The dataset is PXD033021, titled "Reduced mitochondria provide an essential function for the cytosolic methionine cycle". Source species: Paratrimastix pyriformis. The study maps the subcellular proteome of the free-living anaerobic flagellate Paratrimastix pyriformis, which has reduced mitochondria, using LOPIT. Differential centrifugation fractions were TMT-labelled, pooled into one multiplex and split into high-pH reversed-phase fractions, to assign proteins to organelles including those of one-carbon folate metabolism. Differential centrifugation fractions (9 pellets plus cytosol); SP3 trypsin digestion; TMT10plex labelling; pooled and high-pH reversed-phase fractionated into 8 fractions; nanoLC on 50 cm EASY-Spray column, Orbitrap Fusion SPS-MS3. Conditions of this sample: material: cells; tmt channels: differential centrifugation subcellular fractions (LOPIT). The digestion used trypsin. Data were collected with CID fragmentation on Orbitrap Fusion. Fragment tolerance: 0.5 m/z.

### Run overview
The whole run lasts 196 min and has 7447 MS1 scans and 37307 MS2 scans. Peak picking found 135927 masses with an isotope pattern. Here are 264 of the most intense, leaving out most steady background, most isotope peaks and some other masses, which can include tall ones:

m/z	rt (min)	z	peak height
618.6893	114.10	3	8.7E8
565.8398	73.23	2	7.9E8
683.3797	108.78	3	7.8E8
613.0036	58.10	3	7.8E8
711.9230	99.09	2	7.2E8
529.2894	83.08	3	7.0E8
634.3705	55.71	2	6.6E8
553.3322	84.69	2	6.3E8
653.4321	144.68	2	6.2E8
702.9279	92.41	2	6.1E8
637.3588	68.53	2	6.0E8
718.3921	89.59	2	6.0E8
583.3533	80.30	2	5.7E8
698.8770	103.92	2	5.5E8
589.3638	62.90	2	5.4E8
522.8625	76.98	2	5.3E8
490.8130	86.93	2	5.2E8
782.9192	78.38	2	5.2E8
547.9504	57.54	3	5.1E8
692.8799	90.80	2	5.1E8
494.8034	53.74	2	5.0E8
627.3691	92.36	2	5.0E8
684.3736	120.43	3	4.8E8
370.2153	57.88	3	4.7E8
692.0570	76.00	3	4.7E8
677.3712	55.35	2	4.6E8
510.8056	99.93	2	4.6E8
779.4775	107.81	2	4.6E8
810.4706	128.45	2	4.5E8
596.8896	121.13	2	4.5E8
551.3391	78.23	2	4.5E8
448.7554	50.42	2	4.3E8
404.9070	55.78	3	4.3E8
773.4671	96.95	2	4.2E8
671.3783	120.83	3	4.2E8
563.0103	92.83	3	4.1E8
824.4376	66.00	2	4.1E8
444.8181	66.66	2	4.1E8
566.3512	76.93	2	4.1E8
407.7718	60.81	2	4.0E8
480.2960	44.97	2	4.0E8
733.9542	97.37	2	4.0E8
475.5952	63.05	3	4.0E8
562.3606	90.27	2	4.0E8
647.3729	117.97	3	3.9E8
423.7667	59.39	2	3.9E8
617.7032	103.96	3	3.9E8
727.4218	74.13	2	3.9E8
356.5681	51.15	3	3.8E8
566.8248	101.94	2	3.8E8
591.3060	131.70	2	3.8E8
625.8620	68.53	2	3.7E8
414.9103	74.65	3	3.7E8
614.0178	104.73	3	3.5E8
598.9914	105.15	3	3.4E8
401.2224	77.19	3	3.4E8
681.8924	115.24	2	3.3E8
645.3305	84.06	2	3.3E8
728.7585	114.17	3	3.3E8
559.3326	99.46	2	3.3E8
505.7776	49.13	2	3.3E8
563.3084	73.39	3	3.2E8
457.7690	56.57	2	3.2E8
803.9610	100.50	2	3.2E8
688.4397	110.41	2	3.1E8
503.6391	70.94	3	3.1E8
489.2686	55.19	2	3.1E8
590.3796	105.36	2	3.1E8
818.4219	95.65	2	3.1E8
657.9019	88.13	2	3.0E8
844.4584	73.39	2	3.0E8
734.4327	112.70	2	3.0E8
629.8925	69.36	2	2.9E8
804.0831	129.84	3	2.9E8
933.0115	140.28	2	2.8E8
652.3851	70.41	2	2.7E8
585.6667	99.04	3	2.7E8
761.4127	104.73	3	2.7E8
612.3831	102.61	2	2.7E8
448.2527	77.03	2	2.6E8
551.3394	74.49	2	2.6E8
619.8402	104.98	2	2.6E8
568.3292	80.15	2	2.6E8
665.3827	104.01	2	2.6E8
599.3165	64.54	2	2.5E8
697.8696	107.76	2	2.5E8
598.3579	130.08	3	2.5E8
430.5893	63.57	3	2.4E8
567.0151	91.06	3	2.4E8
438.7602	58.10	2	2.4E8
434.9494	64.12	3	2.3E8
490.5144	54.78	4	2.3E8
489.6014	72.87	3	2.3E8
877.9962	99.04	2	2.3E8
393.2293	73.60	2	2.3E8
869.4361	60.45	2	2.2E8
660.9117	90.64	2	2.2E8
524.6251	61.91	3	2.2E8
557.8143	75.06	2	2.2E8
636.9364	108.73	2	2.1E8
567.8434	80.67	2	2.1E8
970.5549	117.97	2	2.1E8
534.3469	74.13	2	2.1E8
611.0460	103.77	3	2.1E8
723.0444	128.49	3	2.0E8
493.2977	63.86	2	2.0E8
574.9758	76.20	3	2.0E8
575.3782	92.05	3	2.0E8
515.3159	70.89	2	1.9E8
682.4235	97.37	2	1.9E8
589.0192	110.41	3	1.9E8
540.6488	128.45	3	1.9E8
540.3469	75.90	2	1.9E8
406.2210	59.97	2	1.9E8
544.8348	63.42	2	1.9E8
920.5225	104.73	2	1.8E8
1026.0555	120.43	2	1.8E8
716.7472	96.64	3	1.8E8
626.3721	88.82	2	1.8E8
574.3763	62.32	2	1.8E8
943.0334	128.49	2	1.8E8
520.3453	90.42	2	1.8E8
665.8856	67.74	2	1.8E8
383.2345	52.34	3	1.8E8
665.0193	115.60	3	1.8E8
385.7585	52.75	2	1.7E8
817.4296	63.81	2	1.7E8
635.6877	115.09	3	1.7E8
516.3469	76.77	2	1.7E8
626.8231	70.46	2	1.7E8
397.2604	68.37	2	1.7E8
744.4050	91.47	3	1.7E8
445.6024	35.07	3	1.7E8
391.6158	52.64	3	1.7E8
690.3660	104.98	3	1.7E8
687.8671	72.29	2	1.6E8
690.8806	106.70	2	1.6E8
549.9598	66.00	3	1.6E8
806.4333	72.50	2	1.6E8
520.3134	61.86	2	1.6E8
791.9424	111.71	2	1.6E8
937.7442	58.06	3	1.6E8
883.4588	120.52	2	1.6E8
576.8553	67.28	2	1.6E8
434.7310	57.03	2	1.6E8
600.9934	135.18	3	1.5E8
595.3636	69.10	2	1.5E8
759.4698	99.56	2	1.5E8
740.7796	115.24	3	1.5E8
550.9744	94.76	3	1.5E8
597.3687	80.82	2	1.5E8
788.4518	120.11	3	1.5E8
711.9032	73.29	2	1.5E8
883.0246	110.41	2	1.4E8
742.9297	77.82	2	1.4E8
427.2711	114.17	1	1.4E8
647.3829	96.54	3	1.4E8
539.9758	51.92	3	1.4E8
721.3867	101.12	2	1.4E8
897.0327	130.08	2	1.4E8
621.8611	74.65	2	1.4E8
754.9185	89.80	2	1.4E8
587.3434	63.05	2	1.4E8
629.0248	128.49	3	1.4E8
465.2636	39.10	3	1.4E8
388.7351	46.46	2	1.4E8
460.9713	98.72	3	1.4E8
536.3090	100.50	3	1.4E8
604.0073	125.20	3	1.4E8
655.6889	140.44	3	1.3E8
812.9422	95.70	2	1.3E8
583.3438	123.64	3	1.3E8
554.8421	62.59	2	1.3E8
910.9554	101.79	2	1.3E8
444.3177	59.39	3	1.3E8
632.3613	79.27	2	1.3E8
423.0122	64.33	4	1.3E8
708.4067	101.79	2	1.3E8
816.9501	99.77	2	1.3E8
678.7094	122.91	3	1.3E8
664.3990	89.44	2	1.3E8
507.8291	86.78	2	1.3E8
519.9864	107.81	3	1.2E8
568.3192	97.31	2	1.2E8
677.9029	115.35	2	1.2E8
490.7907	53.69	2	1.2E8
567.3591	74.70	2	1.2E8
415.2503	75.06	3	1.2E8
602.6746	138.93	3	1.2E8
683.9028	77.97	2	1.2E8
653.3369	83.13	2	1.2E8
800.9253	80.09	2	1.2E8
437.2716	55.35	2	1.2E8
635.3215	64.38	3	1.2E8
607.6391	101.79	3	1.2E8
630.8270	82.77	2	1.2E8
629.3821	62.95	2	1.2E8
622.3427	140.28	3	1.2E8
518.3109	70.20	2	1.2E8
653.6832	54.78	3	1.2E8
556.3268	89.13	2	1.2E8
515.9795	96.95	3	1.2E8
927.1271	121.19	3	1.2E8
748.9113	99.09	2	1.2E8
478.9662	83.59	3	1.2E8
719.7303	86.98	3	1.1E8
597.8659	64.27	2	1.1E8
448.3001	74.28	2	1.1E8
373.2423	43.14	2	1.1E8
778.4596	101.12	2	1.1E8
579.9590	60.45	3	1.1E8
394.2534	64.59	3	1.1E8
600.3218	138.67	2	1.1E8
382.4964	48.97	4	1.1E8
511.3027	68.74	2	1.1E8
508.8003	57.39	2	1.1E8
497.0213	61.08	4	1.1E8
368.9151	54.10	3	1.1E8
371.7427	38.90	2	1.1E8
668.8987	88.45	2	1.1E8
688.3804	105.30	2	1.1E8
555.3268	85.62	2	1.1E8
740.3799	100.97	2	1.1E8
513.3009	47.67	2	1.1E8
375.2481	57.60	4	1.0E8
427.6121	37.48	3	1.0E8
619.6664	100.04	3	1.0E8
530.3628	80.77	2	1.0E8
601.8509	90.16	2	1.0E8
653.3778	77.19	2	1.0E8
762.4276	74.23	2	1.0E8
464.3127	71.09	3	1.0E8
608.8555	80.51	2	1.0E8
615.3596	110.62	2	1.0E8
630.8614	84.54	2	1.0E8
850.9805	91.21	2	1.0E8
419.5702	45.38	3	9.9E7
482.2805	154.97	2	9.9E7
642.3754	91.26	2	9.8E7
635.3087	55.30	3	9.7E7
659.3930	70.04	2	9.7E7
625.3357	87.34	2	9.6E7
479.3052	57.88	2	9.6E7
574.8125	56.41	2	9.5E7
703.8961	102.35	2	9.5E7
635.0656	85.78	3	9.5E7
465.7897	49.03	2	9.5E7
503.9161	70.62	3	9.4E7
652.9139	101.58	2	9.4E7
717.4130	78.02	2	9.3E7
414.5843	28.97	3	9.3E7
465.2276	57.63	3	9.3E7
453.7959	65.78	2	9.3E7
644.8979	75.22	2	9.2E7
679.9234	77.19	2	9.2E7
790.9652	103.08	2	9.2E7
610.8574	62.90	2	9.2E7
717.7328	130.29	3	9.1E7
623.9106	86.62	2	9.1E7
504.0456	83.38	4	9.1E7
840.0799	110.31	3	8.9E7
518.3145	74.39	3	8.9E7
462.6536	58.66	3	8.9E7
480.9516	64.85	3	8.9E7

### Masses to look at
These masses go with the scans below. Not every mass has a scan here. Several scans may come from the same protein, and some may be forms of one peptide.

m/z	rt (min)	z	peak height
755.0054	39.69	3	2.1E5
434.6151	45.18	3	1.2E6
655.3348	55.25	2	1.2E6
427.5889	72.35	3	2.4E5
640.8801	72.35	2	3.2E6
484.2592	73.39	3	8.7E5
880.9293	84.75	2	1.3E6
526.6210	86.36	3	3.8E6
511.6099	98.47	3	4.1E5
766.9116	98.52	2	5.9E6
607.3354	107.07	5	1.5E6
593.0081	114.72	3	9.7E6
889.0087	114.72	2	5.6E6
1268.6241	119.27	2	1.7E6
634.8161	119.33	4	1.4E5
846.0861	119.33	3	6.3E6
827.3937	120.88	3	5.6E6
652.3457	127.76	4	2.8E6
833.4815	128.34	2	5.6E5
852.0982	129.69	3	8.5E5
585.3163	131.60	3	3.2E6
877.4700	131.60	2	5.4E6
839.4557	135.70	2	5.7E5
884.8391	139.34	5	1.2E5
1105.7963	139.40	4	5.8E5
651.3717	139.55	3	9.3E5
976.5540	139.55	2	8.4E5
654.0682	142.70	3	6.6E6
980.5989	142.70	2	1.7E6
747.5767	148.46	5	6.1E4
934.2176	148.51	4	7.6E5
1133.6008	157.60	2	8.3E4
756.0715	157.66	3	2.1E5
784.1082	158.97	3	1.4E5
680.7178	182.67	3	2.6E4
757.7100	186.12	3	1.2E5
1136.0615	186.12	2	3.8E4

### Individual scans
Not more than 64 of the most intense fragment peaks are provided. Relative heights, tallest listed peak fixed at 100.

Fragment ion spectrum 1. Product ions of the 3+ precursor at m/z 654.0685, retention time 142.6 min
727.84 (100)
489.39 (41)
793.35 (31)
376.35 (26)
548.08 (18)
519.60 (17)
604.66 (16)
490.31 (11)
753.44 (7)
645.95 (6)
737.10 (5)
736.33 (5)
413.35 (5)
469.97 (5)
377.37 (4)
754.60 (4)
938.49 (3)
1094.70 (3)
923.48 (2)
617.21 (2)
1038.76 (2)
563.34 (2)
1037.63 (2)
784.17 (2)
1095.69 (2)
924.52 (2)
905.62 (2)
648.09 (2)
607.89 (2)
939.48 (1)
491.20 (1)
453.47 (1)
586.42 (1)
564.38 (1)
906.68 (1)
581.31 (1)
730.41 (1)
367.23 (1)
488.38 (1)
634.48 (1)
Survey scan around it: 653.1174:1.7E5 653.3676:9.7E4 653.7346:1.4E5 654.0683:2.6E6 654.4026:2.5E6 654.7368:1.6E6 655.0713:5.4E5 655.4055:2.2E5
Peak labels: 376.35 = y1 +K[+229.1629], 489.39 = y2 +I, 753.44 = y4 +TY, 923.48 = y6 +GL, 617.21 = y9^2 +PLV, 413.35 = b7^2, 938.49 = b8 +L, 469.97 = b8^2, 1037.63 = b9 +V, 519.60 = b9^2, 1094.70 = b10 +G, 548.08 = b10^2, 604.66 = b11^2 +L, 793.35 = b14^2 +TYI, 645.95 = b12-H2O^2, 727.84 = b13-H2O^2, 490.31 = y2 isotope, 754.60 = y4 isotope, 924.52 = y6 isotope, 939.48 = b8 isotope, 1095.69 = b10 isotope
Best hit: [+229.1629]-IGDAAAPLVGLTYIK[+229.1629] - 99%
From: Hsp70-Hsp90 organizing protein 2 (PAPYR_10873, A0ABQ8U510)

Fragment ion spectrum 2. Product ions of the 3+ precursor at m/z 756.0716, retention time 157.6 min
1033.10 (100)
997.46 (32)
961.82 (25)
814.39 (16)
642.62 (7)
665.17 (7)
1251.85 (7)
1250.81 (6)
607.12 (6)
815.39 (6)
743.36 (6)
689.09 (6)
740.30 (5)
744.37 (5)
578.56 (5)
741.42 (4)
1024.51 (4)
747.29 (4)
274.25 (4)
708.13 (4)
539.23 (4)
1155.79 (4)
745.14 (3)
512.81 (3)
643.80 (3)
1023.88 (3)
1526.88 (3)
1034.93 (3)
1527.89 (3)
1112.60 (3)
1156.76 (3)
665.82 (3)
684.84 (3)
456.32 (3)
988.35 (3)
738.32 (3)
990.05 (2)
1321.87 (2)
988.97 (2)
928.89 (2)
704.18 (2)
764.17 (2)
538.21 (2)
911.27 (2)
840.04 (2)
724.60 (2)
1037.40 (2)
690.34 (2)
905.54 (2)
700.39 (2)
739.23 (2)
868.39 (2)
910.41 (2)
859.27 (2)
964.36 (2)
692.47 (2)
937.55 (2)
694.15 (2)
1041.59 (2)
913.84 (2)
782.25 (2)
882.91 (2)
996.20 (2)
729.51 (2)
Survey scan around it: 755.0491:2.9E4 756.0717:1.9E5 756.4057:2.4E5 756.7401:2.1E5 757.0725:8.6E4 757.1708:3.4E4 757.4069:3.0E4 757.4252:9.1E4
Peak labels: 740.30 = y8, 868.39 = y9 +Q, 743.36 = b5, 814.39 = b6 +A, 1024.51 = b8 +PL, 1526.88 = b13, 961.82 = b17^2, 997.46 = b18^2 +A, 1037.40 = y11-NH3, 815.39 = b6 isotope, 1527.89 = b13 isotope
Best hit: [+229.1629]-ELSLAAPLMGADQPANLAAPS - 90%
From: Cell adhesion protein byn-1 (PAPYR_10882, A0ABQ8U7N8)

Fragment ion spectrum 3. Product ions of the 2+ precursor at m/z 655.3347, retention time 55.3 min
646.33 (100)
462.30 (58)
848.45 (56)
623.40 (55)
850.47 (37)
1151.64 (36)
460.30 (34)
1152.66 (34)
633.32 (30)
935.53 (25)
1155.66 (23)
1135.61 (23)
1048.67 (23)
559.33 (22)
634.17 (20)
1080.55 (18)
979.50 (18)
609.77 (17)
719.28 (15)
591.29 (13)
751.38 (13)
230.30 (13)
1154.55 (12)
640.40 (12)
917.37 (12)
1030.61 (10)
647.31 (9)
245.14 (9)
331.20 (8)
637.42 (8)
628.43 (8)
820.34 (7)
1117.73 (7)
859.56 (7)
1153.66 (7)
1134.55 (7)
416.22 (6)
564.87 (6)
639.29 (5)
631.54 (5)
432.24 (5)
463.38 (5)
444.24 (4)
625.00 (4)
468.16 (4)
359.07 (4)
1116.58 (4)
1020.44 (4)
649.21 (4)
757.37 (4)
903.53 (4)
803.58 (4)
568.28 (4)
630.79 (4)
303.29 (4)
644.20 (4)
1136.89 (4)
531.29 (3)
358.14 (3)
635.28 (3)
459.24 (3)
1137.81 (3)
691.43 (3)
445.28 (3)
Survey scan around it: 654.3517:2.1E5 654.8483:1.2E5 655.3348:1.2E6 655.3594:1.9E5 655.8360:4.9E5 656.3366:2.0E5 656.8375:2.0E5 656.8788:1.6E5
Peak labels: 462.30 = y4, 591.29 = y5 +E, 751.38 = y6 +C[+57.0215], 850.47 = y7 +V, 979.50 = y8 +E, 331.20 = b1 +[+229.1629]-T, 460.30 = b2 +E, 559.33 = b3 +V, 719.28 = b4 +C[+57.0215], 848.45 = b5 +E, 935.53 = b6 +S, 1048.67 = b7 +I, 1135.61 = b8 +S, 245.14 = y2-NH3, 444.24 = y4-H2O, 917.37 = b6-H2O, 1030.61 = b7-H2O, 1117.73 = b8-H2O, 303.29 = a1, 432.24 = a2, 531.29 = a3, 691.43 = a4, 646.33 = precursor-H2O^2, 463.38 = y4 isotope
Best hit: [+229.1629]-TEVC[+57.0215]ESISR - 99%
From: Protein kinase domain-containing protein (PAPYR_1758, A0ABQ8UVR4)

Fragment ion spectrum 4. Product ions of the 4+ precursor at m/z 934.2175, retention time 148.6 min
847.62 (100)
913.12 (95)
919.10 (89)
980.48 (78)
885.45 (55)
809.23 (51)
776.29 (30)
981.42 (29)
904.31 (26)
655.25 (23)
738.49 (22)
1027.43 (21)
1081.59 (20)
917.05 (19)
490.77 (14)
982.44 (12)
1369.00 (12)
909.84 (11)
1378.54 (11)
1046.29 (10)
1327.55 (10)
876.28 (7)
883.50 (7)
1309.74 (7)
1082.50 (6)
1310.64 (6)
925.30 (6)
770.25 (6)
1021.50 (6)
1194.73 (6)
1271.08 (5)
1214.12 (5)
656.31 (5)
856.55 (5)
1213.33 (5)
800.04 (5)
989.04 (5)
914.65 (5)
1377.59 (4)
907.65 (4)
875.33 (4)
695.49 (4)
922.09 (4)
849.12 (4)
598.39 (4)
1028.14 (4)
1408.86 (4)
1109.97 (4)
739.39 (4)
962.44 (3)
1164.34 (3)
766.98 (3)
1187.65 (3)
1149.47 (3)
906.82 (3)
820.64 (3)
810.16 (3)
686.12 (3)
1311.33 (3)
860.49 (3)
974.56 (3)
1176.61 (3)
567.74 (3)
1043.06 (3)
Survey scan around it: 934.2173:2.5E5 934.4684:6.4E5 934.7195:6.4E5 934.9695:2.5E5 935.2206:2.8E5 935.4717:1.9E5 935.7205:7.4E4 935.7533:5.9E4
Peak labels: 598.39 = y6, 655.25 = y7 +G, 883.50 = y9 +LD, 980.48 = y10 +P, 490.77 = y10^2, 1081.59 = y11 +T, 1194.73 = y12 +L, 1309.74 = y13 +D, 1408.86 = y14 +V, 738.49 = b17^3, 776.29 = b18^3 +L, 809.23 = b19^3 +V, 847.62 = b20^3 +D, 1327.55 = b21^2 +L, 885.45 = b21^3, 919.10 = b22^3 +T, 1027.43 = b25^3 +PLD, 1046.29 = b26^3 +G, 1176.61 = y12-H2O, 1369.00 = b22-H2O^2, 656.31 = y7 isotope, 981.42 = y10 isotope, 1082.50 = y11 isotope, 1310.64 = y13 isotope
Best hit: [+229.1629]-VQVTGTFFAQEADHWHELVDLTPLDGPGGPDR - 90%
From: AMP-activated protein kinase glycogen-binding domain-containing protein (PAPYR_6562, A0ABQ8UGH8)

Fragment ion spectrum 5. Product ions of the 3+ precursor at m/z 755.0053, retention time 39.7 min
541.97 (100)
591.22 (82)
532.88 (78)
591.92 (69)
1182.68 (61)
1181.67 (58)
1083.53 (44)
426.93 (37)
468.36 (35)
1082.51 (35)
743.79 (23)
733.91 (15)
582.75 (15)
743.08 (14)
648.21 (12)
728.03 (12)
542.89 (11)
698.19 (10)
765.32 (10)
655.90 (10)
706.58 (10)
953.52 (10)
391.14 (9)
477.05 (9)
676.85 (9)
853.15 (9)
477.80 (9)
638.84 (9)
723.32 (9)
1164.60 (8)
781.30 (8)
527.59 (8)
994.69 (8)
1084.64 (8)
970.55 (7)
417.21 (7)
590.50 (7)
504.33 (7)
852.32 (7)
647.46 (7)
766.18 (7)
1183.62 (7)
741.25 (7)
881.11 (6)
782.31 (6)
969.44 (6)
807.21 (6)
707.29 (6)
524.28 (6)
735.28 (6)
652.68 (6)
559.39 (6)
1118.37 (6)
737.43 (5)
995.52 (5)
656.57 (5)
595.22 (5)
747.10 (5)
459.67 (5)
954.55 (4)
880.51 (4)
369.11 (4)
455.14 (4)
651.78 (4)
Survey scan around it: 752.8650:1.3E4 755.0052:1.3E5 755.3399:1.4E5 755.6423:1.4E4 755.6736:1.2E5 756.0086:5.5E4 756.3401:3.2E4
Peak labels: 504.33 = y4, 765.32 = y7 +GGF, 969.44 = y9 +GM[+15.9949], 1181.67 = y11 +PD, 591.22 = y11^2, 655.90 = y12^2 +E, 706.58 = y13^2 +T, 595.22 = b3 +[+229.1629]-HNN, 781.30 = b5 +GE, 391.14 = b5^2, 852.32 = b6 +A, 426.93 = b6^2, 953.52 = b7 +T, 1082.51 = b8 +E, 541.97 = b8^2, 590.50 = b9^2 +P, 648.21 = b10^2 +D, 880.51 = b15^2, 994.69 = b17^2 +NN, 638.84 = b10-H2O^2, 954.55 = b7 isotope
Best hit: [+229.1629]-HNNGEATEPDGM[+15.9949]GGFNNTR - 99%
From: AMP-activated protein kinase glycogen-binding domain-containing protein (PAPYR_6562, A0ABQ8UGH8)

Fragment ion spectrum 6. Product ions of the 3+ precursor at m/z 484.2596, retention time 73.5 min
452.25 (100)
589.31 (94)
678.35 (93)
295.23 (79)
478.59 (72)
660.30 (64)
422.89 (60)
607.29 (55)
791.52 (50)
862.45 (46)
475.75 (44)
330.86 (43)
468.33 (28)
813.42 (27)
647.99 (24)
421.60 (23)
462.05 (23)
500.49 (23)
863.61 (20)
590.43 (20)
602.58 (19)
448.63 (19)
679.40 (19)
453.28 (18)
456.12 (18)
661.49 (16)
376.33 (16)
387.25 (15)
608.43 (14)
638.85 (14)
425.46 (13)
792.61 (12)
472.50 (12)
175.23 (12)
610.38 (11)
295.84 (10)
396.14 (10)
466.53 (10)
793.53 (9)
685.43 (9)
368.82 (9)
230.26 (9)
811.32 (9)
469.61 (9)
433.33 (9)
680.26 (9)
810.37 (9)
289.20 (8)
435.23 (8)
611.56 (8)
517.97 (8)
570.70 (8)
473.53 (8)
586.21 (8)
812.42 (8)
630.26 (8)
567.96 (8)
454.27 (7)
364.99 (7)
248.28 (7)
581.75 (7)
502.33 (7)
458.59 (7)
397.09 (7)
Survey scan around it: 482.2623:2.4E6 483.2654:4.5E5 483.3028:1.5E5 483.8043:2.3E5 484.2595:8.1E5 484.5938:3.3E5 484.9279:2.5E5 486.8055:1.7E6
Peak labels: 175.23 = y1 +R, 289.20 = y2 +N, 452.25 = y3 +Y, 589.31 = y4 +H, 295.23 = y4^2, 660.30 = y5 +A, 330.86 = y5^2, 422.89 = y7^2 +AL, 607.29 = b3 +[+229.1629]-FTE, 678.35 = b4 +A, 791.52 = b5 +L, 396.14 = b5^2, 862.45 = b6 +A, 500.49 = b7^2 +H, 581.75 = b8^2 +Y, 638.85 = b9^2 +N, 435.23 = y3-NH3, 387.25 = y6^2 or b5-H2O^2, 478.59 = precursor-H2O^3, 453.28 = y3 isotope, 590.43 = y4 isotope, 608.43 = b3 isotope, 661.49 = y5 isotope, 679.40 = b4 isotope, 792.61 = b5 isotope, 863.61 = b6 isotope
Best hit: [+229.1629]-FTEALAHYNR - 99%
From: Hsp70-Hsp90 organizing protein 2 (PAPYR_10873, A0ABQ8U510)

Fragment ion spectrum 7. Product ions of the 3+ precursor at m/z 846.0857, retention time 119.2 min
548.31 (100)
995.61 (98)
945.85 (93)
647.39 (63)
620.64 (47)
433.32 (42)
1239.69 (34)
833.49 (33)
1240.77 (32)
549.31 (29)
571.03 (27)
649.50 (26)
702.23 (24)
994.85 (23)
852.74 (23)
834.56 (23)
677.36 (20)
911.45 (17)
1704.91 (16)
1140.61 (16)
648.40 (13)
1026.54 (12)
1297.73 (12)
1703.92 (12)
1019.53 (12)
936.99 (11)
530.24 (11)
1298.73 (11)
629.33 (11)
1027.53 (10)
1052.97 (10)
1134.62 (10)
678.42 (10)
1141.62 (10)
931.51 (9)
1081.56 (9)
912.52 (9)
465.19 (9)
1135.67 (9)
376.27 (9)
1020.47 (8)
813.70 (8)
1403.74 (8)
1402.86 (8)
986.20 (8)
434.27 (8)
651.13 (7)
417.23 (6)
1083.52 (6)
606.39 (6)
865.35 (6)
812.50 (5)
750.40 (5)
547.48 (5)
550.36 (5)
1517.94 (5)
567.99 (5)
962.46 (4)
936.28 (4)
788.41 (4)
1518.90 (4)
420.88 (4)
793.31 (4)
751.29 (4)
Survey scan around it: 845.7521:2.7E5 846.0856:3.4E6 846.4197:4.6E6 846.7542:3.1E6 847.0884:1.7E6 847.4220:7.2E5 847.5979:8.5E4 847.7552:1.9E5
Peak labels: 376.27 = y1 +K[+229.1629], 433.32 = y2 +G, 548.31 = y3 +D, 647.39 = y4 +V, 833.49 = y5 +W, 417.23 = y5^2, 962.46 = y6 +E, 1019.53 = y7 +G, 1134.62 = y8 +D, 567.99 = y8^2, 1297.73 = y9 +Y, 649.50 = y9^2, 813.70 = y13^2, 677.36 = b4, 420.88 = b5^2 +Y, 911.45 = b6 +A, 1026.54 = b7 +D, 1083.52 = b8 +G, 1140.61 = b9 +G, 571.03 = b9^2, 1239.69 = b10 +V, 620.64 = b10^2, 702.23 = b11^2 +Y, 1703.92 = b14 +DGE, 852.74 = b14^2, 945.85 = b15^2 +W, 1052.97 = b17^2 +VD, 530.24 = y3-H2O, 629.33 = y4-H2O, 750.40 = b12-H2O^2, 812.50 = a5, 986.20 = b16-H2O^2 or y16-NH3^2, 994.85 = b16^2 or y16^2, 434.27 = y2 isotope, 648.40 = y4 isotope, 678.42 = b4 isotope, 834.56 = y5 isotope, 912.52 = b6 isotope, 1020.47 = y7 isotope, 1135.67 = y8 isotope, 1141.62 = b9 isotope, 1240.77 = b10 isotope, 1298.73 = y9 isotope
Best hit: [+229.1629]-GVYQYADGGVYDGEWVDGK[+229.1629] - 99%
From: Phosphatidylinositol-4-phosphate 5-kinase (PAPYR_4355, A0ABQ8UMC9)

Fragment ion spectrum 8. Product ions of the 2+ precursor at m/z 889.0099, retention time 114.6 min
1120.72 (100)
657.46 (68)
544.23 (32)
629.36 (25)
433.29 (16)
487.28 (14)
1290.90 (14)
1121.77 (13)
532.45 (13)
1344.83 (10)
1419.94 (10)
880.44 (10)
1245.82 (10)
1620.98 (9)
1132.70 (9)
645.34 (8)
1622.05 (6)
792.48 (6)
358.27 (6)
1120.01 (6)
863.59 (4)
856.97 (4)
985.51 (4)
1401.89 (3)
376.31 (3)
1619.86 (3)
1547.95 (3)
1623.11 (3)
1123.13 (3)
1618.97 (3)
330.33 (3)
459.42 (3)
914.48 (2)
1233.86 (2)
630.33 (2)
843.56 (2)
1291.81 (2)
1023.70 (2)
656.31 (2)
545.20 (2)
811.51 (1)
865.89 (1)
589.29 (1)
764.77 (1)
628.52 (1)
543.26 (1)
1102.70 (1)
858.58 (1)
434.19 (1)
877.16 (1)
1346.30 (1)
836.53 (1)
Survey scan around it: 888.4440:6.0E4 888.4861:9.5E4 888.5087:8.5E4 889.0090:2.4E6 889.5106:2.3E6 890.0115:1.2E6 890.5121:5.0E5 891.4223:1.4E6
Peak labels: 376.31 = y1 +K[+229.1629], 433.29 = y2 +G, 532.45 = y3 +V, 645.34 = y4 +I, 792.48 = y5 +F, 863.59 = y6 +A, 1120.72 = y8 +PC[+57.0215], 1233.86 = y9 +I, 1290.90 = y10 +G, 1419.94 = y11 +E, 487.28 = b2 +[+229.1629]-QE, 544.23 = b3 +G, 657.46 = b4 +I, 914.48 = b6 +PC[+57.0215], 985.51 = b7 +A, 1132.70 = b8 +F, 1245.82 = b9 +I, 1344.83 = b10 +V, 330.33 = a1, 459.42 = a2, 629.36 = a4, 434.19 = y2 isotope, 545.20 = b3 isotope, 1121.77 = y8 isotope, 1291.81 = y10 isotope
Best hit: [+229.1629]-QEGIPC[+57.0215]AFIVGK[+229.1629] - 99%
From: Hsp70-Hsp90 organizing protein 2 (PAPYR_10873, A0ABQ8U510)

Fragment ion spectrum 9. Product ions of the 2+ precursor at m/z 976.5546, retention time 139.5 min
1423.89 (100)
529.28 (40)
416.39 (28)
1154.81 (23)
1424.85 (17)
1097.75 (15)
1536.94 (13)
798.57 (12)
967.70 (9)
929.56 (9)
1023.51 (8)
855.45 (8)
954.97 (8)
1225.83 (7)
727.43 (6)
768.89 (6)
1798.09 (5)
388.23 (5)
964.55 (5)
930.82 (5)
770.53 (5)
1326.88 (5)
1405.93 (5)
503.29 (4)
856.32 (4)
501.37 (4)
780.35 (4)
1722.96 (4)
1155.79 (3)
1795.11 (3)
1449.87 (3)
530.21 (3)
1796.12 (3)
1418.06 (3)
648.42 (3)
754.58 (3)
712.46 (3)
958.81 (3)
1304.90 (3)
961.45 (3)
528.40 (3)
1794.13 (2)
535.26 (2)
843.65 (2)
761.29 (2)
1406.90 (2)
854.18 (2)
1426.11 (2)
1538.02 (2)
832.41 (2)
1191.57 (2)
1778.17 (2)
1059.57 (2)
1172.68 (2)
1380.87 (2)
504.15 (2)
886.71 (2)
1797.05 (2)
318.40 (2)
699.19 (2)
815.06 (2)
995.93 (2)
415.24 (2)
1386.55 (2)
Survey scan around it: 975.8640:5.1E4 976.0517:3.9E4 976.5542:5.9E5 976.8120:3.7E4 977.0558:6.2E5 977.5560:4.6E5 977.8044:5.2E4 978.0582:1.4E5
Peak labels: 535.26 = y4, 648.42 = y5 +I, 832.41 = y7 +AI, 929.56 = y8 +P, 1097.75 = y10 +PA, 1154.81 = y11 +G, 1225.83 = y12 +A, 1326.88 = y13 +T, 1423.89 = y14 +P, 712.46 = y14^2, 1536.94 = y15 +L, 416.39 = b1 +[+229.1629]-W, 529.28 = b2 +L, 727.43 = b4 +PT, 798.57 = b5 +A, 855.45 = b6 +G, 1023.51 = b8 +PA, 1304.90 = b11 +PAI, 1418.06 = b12 +I, 1778.17 = b15 +SIC[+57.0215], 1405.93 = y14-H2O, 388.23 = a1, 501.37 = a2, 770.53 = a5, 967.70 = precursor-H2O^2, 530.21 = b2 isotope, 856.32 = b6 isotope, 1155.79 = y11 isotope, 1424.85 = y14 isotope, 1538.02 = y15 isotope
Best hit: [+229.1629]-WLPTAGPAPAIISIC[+57.0215]R - 99%
From: PARP catalytic domain-containing protein (PAPYR_2621, A0ABQ8UPR1)

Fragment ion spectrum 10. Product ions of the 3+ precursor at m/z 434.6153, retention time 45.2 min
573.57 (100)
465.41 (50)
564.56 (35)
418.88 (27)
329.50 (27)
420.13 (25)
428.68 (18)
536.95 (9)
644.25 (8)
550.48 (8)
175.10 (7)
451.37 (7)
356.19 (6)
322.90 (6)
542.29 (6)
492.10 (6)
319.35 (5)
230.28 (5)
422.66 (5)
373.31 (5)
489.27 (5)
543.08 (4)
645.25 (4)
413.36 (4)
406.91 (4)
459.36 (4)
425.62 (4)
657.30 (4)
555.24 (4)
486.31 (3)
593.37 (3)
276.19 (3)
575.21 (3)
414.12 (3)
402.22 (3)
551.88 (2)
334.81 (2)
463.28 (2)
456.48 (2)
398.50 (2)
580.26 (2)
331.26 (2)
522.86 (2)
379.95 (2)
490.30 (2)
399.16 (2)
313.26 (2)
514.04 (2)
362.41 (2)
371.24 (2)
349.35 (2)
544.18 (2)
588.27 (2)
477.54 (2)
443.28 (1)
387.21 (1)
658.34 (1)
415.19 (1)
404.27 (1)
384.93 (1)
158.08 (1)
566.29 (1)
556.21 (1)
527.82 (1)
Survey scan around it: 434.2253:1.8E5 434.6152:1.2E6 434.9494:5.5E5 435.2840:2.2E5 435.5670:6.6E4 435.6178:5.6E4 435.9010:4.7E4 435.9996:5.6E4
Peak labels: none made
Best hit: not identified

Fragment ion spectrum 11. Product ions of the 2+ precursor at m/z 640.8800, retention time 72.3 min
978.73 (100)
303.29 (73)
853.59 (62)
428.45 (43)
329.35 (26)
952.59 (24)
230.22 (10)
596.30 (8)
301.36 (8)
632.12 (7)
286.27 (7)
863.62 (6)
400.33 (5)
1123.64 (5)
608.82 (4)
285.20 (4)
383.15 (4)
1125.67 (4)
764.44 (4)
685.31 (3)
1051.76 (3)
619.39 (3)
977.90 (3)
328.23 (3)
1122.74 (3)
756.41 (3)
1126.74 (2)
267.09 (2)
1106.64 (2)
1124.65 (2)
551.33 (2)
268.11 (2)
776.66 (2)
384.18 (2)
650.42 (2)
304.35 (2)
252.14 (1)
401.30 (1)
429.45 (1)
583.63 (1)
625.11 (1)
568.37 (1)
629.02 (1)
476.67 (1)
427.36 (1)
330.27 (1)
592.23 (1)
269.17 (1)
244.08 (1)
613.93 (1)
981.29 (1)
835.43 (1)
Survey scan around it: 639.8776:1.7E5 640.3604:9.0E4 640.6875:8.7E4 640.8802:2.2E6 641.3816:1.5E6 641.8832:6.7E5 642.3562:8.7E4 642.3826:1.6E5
Peak labels: 303.29 = y2 +QR, 685.31 = y6, 756.41 = y7 +A, 853.59 = y8 +P, 952.59 = y9 +V, 329.35 = b1 +[+229.1629]-V, 428.45 = b2 +V, 596.30 = b4 +PA, 764.44 = b6 +PA, 863.62 = b7 +V, 978.73 = b8 +D, 1106.64 = b9 +Q, 285.20 = y2-H2O, 286.27 = y2-NH3, 301.36 = a1, 632.12 = precursor-H2O^2, 429.45 = b2 isotope
Best hit: [+229.1629]-VVPAPAVDQR - 99%
From: PARP catalytic domain-containing protein (PAPYR_2621, A0ABQ8UPR1)

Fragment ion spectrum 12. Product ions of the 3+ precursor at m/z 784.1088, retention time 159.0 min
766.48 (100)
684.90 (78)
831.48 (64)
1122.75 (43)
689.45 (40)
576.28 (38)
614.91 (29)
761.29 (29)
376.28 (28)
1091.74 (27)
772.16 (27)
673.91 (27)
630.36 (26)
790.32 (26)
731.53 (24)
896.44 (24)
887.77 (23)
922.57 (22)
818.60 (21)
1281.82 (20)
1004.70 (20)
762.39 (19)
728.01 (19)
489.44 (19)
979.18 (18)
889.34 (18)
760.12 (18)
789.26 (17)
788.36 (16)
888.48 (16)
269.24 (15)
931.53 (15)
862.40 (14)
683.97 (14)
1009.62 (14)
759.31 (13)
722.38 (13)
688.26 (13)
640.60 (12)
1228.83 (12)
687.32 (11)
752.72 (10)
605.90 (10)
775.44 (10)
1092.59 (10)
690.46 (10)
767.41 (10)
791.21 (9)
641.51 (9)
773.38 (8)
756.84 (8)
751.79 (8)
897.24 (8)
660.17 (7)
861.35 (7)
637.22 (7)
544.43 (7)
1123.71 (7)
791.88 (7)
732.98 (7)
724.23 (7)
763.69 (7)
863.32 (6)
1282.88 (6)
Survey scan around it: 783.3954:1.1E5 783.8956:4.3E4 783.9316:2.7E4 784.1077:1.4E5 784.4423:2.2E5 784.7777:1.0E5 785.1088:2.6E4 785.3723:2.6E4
Peak labels: 376.28 = y1 +K[+229.1629], 489.44 = y2 +L, 576.28 = y3 +S, 689.45 = y4 +L, 818.60 = y5 +E, 1091.74 = y8 +SDA, 1228.83 = y9 +H, 614.91 = y9^2, 728.01 = y11^2 +LL, 896.44 = b6, 1009.62 = b7 +L, 1122.75 = b8 +L, 630.36 = b9^2 +H, 673.91 = b10^2 +S, 731.53 = b11^2 +D, 766.48 = b12^2 +A, 831.48 = b13^2 +E, 931.53 = b15^2 +LS, 763.69 = b5-H2O, 922.57 = b15-H2O^2, 979.18 = b16-H2O^2, 1004.70 = y7 or y16^2, 690.46 = y4 isotope, 897.24 = b6 isotope, 1092.59 = y8 isotope, 1123.71 = b8 isotope
Best hit: [+229.1629]-LGSFFDLLHSDAELSLK[+229.1629] - 99%
From: Protein kinase domain-containing protein (PAPYR_1758, A0ABQ8UVR4)

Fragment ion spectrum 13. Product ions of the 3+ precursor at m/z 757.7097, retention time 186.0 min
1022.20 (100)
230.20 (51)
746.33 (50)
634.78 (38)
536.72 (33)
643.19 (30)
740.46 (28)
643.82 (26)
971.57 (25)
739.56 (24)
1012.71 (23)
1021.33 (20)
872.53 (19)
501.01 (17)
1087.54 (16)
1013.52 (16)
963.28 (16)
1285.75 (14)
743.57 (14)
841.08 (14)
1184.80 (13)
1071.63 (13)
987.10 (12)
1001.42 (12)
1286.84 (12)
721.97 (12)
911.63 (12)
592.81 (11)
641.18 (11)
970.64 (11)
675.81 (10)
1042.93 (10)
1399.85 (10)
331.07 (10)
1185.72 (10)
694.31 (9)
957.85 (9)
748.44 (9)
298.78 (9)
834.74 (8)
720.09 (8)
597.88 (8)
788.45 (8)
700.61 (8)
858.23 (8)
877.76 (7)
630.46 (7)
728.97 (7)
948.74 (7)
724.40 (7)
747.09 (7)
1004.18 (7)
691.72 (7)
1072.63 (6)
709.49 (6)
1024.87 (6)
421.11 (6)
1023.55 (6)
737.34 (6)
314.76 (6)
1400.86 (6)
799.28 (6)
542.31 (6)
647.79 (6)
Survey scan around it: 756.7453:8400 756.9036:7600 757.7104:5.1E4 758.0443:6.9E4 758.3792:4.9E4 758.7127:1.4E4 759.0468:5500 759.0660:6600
Peak labels: 230.20 = y2 +PN, 872.53 = y7, 1087.54 = y9 +TN, 788.45 = b4, 501.01 = b6^2 +VL, 1071.63 = b7 +A, 1184.80 = b8 +L, 592.81 = b8^2, 1285.75 = b9 +T, 643.19 = b9^2, 1399.85 = b10 +N, 700.61 = b10^2, 634.78 = b9-H2O^2, 1012.71 = b15-H2O^2, 1072.63 = b7 isotope, 1185.72 = b8 isotope, 1286.84 = b9 isotope, 1400.86 = b10 isotope
Best hit: [+229.1629]-NWEEVLALTNPEEWTPN - 90%
From: Cell adhesion protein byn-1 (PAPYR_10882, A0ABQ8U7N8)

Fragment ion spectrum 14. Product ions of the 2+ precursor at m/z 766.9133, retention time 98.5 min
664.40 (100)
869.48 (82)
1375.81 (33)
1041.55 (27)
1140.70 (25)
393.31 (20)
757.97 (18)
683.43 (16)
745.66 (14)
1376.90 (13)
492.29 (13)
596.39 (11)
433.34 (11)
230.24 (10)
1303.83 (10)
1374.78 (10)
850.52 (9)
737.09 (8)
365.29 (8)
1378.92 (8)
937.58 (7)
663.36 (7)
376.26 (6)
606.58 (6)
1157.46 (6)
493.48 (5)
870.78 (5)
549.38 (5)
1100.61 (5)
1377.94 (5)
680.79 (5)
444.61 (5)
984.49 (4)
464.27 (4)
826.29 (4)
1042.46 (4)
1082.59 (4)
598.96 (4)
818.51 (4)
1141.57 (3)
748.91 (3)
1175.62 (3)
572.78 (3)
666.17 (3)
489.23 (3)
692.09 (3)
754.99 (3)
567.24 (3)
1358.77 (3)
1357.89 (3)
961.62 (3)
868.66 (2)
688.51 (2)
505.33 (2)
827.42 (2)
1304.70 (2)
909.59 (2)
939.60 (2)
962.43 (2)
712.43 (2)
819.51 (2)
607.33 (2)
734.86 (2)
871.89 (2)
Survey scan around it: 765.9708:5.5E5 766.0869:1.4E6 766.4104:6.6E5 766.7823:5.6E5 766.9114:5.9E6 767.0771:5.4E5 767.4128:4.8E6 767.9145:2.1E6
Peak labels: 376.26 = y1 +K[+229.1629], 433.34 = y2 +G, 596.39 = y3 +Y, 683.43 = y4 +S, 869.48 = y5 +W, 984.49 = y6 +D, 1041.55 = y7 +G, 1140.70 = y8 +V, 393.31 = b1 +[+229.1629]-Y, 492.29 = b2 +V, 549.38 = b3 +G, 664.40 = b4 +D, 850.52 = b5 +W, 937.58 = b6 +S, 1100.61 = b7 +Y, 1157.46 = b8 +G, 1082.59 = b7-H2O, 365.29 = a1, 464.27 = a2, 757.97 = precursor-H2O^2, 493.48 = b2 isotope, 1042.46 = y7 isotope, 1141.57 = y8 isotope
Best hit: [+229.1629]-YVGDWSYGK[+229.1629] - 99%
From: Phosphatidylinositol-4-phosphate 5-kinase (PAPYR_4355, A0ABQ8UMC9)

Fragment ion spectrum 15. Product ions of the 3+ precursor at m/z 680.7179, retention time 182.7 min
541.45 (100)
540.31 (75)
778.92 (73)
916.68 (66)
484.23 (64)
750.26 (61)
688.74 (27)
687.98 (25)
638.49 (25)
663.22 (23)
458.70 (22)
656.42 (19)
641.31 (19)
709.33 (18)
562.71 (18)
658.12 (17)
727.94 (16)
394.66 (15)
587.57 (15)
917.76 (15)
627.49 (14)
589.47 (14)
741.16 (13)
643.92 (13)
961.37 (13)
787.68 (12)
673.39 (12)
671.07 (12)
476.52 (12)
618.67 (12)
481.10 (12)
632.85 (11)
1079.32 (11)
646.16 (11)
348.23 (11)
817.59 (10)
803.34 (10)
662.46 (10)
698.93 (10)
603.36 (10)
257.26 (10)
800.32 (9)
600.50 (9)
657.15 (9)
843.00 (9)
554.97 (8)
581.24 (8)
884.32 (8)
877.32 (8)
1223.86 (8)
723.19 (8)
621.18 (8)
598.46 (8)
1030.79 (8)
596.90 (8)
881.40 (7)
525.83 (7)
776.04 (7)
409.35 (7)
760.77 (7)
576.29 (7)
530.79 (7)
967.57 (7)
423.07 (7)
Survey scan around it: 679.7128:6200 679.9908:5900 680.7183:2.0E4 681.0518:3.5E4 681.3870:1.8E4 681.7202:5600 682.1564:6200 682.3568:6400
Peak labels: 484.23 = y4, 541.45 = y5 +G, 961.37 = y9, 562.71 = y10^2 +Y, 656.42 = b4, 803.34 = b5 +F, 916.68 = b6 +L, 540.31 = b7^2 +Y, 641.31 = b9^2 +SD, 750.26 = b11^2 +AF, 778.92 = b12^2 +G, 877.32 = b14^2 +PV, 638.49 = b4-H2O, 917.76 = b6 isotope
Best hit: [+229.1629]-ALLEFLYSDAFGPVLR - 90%
From: RBR-type E3 ubiquitin transferase (PAPYR_752, A0ABQ8UY85)

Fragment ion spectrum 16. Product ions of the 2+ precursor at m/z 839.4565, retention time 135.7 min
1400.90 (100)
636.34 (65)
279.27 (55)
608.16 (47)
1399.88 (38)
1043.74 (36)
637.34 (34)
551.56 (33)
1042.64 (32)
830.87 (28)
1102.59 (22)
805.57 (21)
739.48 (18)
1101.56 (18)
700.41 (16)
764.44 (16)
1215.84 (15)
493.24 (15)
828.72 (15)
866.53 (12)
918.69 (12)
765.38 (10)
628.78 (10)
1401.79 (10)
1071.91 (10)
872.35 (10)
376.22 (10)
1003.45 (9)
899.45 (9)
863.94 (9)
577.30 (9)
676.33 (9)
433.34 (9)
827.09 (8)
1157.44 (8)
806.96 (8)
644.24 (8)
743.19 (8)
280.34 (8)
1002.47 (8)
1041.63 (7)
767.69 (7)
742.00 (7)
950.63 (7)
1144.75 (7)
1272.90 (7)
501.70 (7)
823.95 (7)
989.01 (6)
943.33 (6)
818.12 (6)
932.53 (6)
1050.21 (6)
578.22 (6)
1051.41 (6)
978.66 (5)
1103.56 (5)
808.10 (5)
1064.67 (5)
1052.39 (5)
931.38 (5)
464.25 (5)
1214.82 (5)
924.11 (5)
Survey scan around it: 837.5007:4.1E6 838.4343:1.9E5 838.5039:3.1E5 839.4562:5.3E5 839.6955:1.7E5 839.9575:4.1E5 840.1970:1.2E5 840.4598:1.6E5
Peak labels: 279.27 = y2 +PY, 577.30 = y5 +LGQ, 676.33 = y6 +V, 1042.64 = y10, 636.34 = b4, 1002.47 = b8, 1101.56 = b9 +V, 1399.88 = b12 +LGQ, 637.34 = b4 isotope
Best hit: [+229.1629]-SFTAPPTAVLGQPY - 98%
From: Uncharacterized protein (PAPYR_7833, A0ABQ8UBZ2)

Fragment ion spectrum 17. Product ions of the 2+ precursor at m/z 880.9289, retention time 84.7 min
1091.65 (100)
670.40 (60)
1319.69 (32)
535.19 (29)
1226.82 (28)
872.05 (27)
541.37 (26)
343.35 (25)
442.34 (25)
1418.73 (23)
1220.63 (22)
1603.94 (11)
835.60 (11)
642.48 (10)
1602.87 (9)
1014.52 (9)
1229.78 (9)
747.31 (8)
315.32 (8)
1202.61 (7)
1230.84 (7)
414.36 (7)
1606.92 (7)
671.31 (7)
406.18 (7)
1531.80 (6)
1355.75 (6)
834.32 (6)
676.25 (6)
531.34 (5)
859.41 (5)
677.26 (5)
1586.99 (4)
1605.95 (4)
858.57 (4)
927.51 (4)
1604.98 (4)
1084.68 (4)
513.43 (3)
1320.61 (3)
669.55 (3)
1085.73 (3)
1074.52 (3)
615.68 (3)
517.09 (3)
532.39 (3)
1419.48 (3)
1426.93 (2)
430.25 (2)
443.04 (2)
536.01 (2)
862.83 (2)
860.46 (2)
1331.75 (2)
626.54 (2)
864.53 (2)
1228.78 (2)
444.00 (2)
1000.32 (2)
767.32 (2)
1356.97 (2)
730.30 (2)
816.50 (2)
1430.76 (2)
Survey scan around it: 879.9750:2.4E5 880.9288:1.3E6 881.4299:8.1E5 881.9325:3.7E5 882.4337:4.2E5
Peak labels: 406.18 = y3 +AC[+57.0215]R, 535.19 = y4 +E, 747.31 = y6 +PD, 834.32 = y7 +S, 1091.65 = y9 +PC[+57.0215], 1220.63 = y10 +E, 1319.69 = y11 +V, 1418.73 = y12 +V, 343.35 = b1 +[+229.1629]-L, 442.34 = b2 +V, 541.37 = b3 +V, 670.40 = b4 +E, 927.51 = b6 +PC[+57.0215], 1014.52 = b7 +S, 1226.82 = b9 +PD, 1355.75 = b10 +E, 730.30 = y6-NH3, 1202.61 = y10-H2O, 315.32 = a1, 414.36 = a2, 513.43 = a3, 642.48 = a4, 872.05 = precursor-H2O^2, 536.01 = y4 isotope, 671.31 = b4 isotope, 1320.61 = y11 isotope
Best hit: [+229.1629]-LVVEPC[+57.0215]SPDEAC[+57.0215]R - 99%
From: Protein kinase domain-containing protein (PAPYR_1758, A0ABQ8UVR4)

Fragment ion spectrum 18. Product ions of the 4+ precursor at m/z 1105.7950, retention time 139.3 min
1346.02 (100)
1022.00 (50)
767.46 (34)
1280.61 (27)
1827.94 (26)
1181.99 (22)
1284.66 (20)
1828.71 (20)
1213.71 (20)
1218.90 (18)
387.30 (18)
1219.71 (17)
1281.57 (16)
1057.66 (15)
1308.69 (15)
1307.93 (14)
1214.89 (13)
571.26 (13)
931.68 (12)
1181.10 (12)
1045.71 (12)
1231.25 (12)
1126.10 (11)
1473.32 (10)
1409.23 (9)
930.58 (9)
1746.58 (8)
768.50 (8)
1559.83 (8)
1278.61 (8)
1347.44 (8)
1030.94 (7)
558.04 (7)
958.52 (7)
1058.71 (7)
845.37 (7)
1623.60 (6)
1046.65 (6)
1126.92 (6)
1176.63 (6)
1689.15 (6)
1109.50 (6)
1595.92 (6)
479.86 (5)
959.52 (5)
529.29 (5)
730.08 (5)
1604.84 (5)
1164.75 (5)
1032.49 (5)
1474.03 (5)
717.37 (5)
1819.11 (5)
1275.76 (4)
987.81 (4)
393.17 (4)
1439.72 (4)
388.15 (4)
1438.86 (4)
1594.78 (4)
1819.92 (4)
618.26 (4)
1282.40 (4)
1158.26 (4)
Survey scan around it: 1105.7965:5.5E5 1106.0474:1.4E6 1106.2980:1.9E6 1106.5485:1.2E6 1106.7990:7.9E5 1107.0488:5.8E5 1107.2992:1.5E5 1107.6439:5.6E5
Peak labels: 387.30 = y3 +DPR, 571.26 = y5 +AI, 767.46 = y7 +PV, 930.58 = y8 +Y, 1176.63 = y10 +MD, 1604.84 = y14, 931.68 = y16^2 +EQ, 1181.10 = y20^2, 1438.86 = y25^2, 393.17 = b1 +[+229.1629]-Y, 618.26 = b3 +PQ, 717.37 = b4 +V, 845.37 = b5 +Q, 958.52 = b6 +I, 1057.66 = b7 +V, 1213.71 = b9 +GV, 1280.61 = b21^2, 1045.71 = y9 or y18-H2O^2, 388.15 = y3 isotope, 768.50 = y7 isotope, 959.52 = b6 isotope, 1058.71 = b7 isotope, 1214.89 = b9 isotope
Best hit: [+229.1629]-YPQVQIVGVSDEDEATVRPFVEQQGDQMDYPVAIDPR - 99%
From: Hsp70-Hsp90 organizing protein 2 (PAPYR_10873, A0ABQ8U510)

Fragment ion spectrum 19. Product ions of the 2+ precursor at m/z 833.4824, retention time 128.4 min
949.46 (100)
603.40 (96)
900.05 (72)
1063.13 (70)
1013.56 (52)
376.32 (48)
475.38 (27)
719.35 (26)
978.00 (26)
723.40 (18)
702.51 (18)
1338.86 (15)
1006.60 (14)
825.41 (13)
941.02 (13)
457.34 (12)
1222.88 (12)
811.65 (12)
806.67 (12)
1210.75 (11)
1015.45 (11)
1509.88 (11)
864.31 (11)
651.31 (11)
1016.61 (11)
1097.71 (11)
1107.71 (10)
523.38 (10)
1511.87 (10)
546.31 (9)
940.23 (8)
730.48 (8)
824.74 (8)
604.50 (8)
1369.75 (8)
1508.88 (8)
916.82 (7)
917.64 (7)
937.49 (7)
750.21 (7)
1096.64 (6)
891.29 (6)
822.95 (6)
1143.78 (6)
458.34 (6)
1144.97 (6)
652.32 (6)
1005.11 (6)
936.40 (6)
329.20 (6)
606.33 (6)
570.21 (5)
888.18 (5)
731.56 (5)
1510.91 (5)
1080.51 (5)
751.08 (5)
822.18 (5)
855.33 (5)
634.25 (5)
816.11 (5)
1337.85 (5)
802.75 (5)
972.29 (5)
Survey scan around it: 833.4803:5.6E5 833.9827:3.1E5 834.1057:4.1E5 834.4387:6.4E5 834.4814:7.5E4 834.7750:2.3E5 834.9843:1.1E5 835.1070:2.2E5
Peak labels: 376.32 = y1 +K[+229.1629], 523.38 = y2 +F, 651.31 = y3 +Q, 936.40 = y5 +WV, 1096.64 = y6 +C[+57.0215], 1337.85 = y8 +QL, 329.20 = b1 +[+229.1629]-V, 457.34 = b2 +Q, 570.21 = b3 +L, 730.48 = b4 +C[+57.0215], 1015.45 = b6 +WV, 1143.78 = b7 +Q, 634.25 = y3-NH3, 824.74 = precursor-H2O^2, 825.41 = precursor-NH3^2, 652.32 = y3 isotope, 731.56 = b4 isotope
Best hit: [+229.1629]-VQLC[+57.0215]WVQFK[+229.1629] - 90%
From: Uncharacterized protein (PAPYR_196, A0ABQ8UWL0)

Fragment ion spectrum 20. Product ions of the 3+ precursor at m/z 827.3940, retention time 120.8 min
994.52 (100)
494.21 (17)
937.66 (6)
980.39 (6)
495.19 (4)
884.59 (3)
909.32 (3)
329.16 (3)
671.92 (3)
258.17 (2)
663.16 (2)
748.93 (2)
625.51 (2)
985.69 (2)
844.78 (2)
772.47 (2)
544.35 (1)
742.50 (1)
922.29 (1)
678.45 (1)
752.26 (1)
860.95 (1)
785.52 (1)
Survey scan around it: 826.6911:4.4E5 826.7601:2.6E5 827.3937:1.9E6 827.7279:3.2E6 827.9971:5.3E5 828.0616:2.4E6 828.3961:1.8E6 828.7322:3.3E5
Peak labels: 494.21 = y4, 909.32 = b14^2, 937.66 = b15^2 +G, 663.16 = b16^3 +I, 495.19 = y4 isotope
Best hit: [+229.1629]-GQVHADYFHAFGQEGIPC[+57.0215]AF - 90%
From: Hsp70-Hsp90 organizing protein 2 (PAPYR_10873, A0ABQ8U510)

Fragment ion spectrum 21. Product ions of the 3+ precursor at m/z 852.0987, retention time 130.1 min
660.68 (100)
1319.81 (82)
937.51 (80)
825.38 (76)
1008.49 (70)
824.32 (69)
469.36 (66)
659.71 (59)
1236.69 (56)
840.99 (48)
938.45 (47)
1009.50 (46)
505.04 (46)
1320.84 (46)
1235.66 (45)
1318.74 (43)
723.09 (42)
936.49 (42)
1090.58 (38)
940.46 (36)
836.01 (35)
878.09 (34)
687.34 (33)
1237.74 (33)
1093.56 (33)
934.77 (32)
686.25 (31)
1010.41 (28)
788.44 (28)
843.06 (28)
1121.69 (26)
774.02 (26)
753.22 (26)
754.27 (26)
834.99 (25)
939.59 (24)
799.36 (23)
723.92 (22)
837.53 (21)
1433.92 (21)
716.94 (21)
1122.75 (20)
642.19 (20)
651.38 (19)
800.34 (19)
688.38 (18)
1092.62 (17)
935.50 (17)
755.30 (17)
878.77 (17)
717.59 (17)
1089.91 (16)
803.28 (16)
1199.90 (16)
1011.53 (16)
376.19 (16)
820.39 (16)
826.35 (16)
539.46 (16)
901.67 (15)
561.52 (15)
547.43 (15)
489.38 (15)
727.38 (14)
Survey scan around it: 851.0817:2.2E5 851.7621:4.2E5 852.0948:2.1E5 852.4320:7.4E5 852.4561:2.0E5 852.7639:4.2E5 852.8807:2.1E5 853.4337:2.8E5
Peak labels: 376.19 = y3 +SNR, 686.25 = y5 +FY, 799.36 = y6 +L, 936.49 = y7 +H, 1092.62 = y9 +GV, 1318.74 = y11 +PE, 659.71 = y11^2, 716.94 = y12^2 +N, 753.22 = b4, 824.32 = b5 +A, 937.51 = b6 +I, 1008.49 = b7 +A, 1121.69 = b8 +L, 561.52 = b8^2, 1235.66 = b9 +N, 878.09 = b14^2, 934.77 = b15^2 +L, 1089.91 = b17^2 +FY, 938.45 = b6 isotope, 1009.50 = b7 isotope, 1122.75 = b8 isotope
Best hit: [+229.1629]-C[+57.0215]FTDAIALNPEGVHLFYSNR with an M+1 precursor - 95%
From: Hsp70-Hsp90 organizing protein 2 (PAPYR_10873, A0ABQ8U510)

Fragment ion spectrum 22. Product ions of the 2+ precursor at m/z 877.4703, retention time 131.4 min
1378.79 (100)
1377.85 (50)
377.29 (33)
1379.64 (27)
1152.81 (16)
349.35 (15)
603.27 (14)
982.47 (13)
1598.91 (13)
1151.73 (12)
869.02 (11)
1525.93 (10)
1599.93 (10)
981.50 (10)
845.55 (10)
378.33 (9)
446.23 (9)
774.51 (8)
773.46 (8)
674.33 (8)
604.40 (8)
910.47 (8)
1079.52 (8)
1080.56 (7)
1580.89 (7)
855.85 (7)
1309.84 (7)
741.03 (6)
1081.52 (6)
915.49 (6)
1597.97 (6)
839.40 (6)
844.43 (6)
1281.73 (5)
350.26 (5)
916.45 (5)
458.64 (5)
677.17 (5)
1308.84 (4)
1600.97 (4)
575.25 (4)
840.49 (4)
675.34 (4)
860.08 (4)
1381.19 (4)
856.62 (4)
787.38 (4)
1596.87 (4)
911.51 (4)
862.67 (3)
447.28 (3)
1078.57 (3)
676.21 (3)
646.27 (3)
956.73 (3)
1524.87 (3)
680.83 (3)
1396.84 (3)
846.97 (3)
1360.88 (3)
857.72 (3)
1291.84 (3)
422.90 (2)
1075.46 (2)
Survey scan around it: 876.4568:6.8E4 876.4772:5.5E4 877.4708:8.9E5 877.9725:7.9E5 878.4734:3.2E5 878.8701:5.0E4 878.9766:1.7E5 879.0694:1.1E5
Peak labels: 839.40 = y7, 910.47 = y8 +A, 981.50 = y9 +A, 1151.73 = y11 +AV, 1377.85 = y13 +PE, 377.29 = b1 +[+229.1629]-F, 603.27 = b3 +PE, 674.33 = b4 +A, 773.46 = b5 +V, 844.43 = b6 +A, 915.49 = b7 +A, 1078.57 = b8 +Y, 349.35 = a1, 446.23 = y4 or a2, 378.33 = b1 isotope, 675.34 = b4 isotope, 911.51 = y8 isotope
Best hit: [+229.1629]-FPEAVAAYTESLAR - 99%
From: Hsp70-Hsp90 organizing protein 2 (PAPYR_10873, A0ABQ8U510)

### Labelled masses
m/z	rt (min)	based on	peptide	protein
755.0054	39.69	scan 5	[+229.1629]-HNNGEATEPDGM[+15.9949]GGFNNTR	AMP-activated protein kinase glycogen-binding domain-containing protein (A0ABQ8UGH8)
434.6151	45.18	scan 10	unlabelled	-
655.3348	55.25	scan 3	[+229.1629]-TEVC[+57.0215]ESISR	Protein kinase domain-containing protein (A0ABQ8UVR4)
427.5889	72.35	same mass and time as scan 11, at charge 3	[+229.1629]-VVPAPAVDQR	PARP catalytic domain-containing protein (A0ABQ8UPR1)
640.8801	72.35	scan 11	[+229.1629]-VVPAPAVDQR	PARP catalytic domain-containing protein (A0ABQ8UPR1)
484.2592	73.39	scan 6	[+229.1629]-FTEALAHYNR	Hsp70-Hsp90 organizing protein 2 (A0ABQ8U510)
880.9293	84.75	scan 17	[+229.1629]-LVVEPC[+57.0215]SPDEAC[+57.0215]R	Protein kinase domain-containing protein (A0ABQ8UVR4)
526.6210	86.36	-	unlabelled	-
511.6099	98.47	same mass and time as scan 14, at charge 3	[+229.1629]-YVGDWSYGK[+229.1629]	Phosphatidylinositol-4-phosphate 5-kinase (A0ABQ8UMC9)
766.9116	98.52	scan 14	[+229.1629]-YVGDWSYGK[+229.1629]	Phosphatidylinositol-4-phosphate 5-kinase (A0ABQ8UMC9)
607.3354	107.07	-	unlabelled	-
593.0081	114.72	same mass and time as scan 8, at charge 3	[+229.1629]-QEGIPC[+57.0215]AFIVGK[+229.1629]	Hsp70-Hsp90 organizing protein 2 (A0ABQ8U510)
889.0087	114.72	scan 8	[+229.1629]-QEGIPC[+57.0215]AFIVGK[+229.1629]	Hsp70-Hsp90 organizing protein 2 (A0ABQ8U510)
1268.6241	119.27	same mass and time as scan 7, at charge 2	[+229.1629]-GVYQYADGGVYDGEWVDGK[+229.1629]	Phosphatidylinositol-4-phosphate 5-kinase (A0ABQ8UMC9)
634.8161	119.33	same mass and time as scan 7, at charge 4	[+229.1629]-GVYQYADGGVYDGEWVDGK[+229.1629]	Phosphatidylinositol-4-phosphate 5-kinase (A0ABQ8UMC9)
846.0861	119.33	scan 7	[+229.1629]-GVYQYADGGVYDGEWVDGK[+229.1629]	Phosphatidylinositol-4-phosphate 5-kinase (A0ABQ8UMC9)
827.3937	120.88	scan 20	[+229.1629]-GQVHADYFHAFGQEGIPC[+57.0215]AF	Hsp70-Hsp90 organizing protein 2 (A0ABQ8U510)
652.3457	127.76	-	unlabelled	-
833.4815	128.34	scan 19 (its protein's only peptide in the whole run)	[+229.1629]-VQLC[+57.0215]WVQFK[+229.1629]	Uncharacterized protein (A0ABQ8UWL0) (rests on one peptide)
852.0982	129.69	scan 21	[+229.1629]-C[+57.0215]FTDAIALNPEGVHLFYSNR with an M+1 precursor	Hsp70-Hsp90 organizing protein 2 (A0ABQ8U510)
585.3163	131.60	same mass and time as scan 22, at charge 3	[+229.1629]-FPEAVAAYTESLAR	Hsp70-Hsp90 organizing protein 2 (A0ABQ8U510)
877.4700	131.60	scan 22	[+229.1629]-FPEAVAAYTESLAR	Hsp70-Hsp90 organizing protein 2 (A0ABQ8U510)
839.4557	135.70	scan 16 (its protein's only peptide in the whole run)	[+229.1629]-SFTAPPTAVLGQPY	Uncharacterized protein (A0ABQ8UBZ2) (rests on one peptide)
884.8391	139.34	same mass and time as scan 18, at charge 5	[+229.1629]-YPQVQIVGVSDEDEATVRPFVEQQGDQMDYPVAIDPR	Hsp70-Hsp90 organizing protein 2 (A0ABQ8U510)
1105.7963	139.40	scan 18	[+229.1629]-YPQVQIVGVSDEDEATVRPFVEQQGDQMDYPVAIDPR	Hsp70-Hsp90 organizing protein 2 (A0ABQ8U510)
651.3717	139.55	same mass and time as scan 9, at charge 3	[+229.1629]-WLPTAGPAPAIISIC[+57.0215]R	PARP catalytic domain-containing protein (A0ABQ8UPR1)
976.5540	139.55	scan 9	[+229.1629]-WLPTAGPAPAIISIC[+57.0215]R	PARP catalytic domain-containing protein (A0ABQ8UPR1)
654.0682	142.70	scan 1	[+229.1629]-IGDAAAPLVGLTYIK[+229.1629]	Hsp70-Hsp90 organizing protein 2 (A0ABQ8U510)
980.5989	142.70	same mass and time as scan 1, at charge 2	[+229.1629]-IGDAAAPLVGLTYIK[+229.1629]	Hsp70-Hsp90 organizing protein 2 (A0ABQ8U510)
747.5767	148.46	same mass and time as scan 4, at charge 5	[+229.1629]-VQVTGTFFAQEADHWHELVDLTPLDGPGGPDR	AMP-activated protein kinase glycogen-binding domain-containing protein (A0ABQ8UGH8)
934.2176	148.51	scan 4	[+229.1629]-VQVTGTFFAQEADHWHELVDLTPLDGPGGPDR	AMP-activated protein kinase glycogen-binding domain-containing protein (A0ABQ8UGH8)
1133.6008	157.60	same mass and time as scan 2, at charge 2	[+229.1629]-ELSLAAPLMGADQPANLAAPS	Cell adhesion protein byn-1 (A0ABQ8U7N8)
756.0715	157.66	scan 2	[+229.1629]-ELSLAAPLMGADQPANLAAPS	Cell adhesion protein byn-1 (A0ABQ8U7N8)
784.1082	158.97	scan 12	[+229.1629]-LGSFFDLLHSDAELSLK[+229.1629]	Protein kinase domain-containing protein (A0ABQ8UVR4)
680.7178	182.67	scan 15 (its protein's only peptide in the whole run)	[+229.1629]-ALLEFLYSDAFGPVLR	RBR-type E3 ubiquitin transferase (A0ABQ8UY85) (rests on one peptide)
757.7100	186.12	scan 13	[+229.1629]-NWEEVLALTNPEEWTPN	Cell adhesion protein byn-1 (A0ABQ8U7N8)
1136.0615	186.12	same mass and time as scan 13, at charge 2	[+229.1629]-NWEEVLALTNPEEWTPN	Cell adhesion protein byn-1 (A0ABQ8U7N8)

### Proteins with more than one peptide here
- Scans 1, 6, 8, 18, 20, 21 and 22: 7 peptides of Hsp70-Hsp90 organizing protein 2 (PAPYR_10873, A0ABQ8U510). These scans cover residues 25-44, 136-150, 210-270, 461-470 and 608-621 of its 780 residues.
- Scans 2 and 13: 2 peptides of Cell adhesion protein byn-1 (PAPYR_10882, A0ABQ8U7N8). These scans cover residues 261-277 and 471-491 of its 546 residues.
- Scans 3, 12 and 17: 3 peptides of Protein kinase domain-containing protein (PAPYR_1758, A0ABQ8UVR4). These scans cover residues 206-218, 580-588 and 623-639 of its 993 residues.
- Scans 4 and 5: 2 peptides of AMP-activated protein kinase glycogen-binding domain-containing protein (PAPYR_6562, A0ABQ8UGH8). These scans cover residues 177-208 and 236-254 of its 301 residues.
- Scans 7 and 14: 2 peptides of Phosphatidylinositol-4-phosphate 5-kinase (PAPYR_4355, A0ABQ8UMC9). These scans cover residues 15-23 and 149-167 of its 347 residues.
- Scans 9 and 11: 2 peptides of PARP catalytic domain-containing protein (PAPYR_2621, A0ABQ8UPR1). These scans cover residues 519-544 of its 700 residues.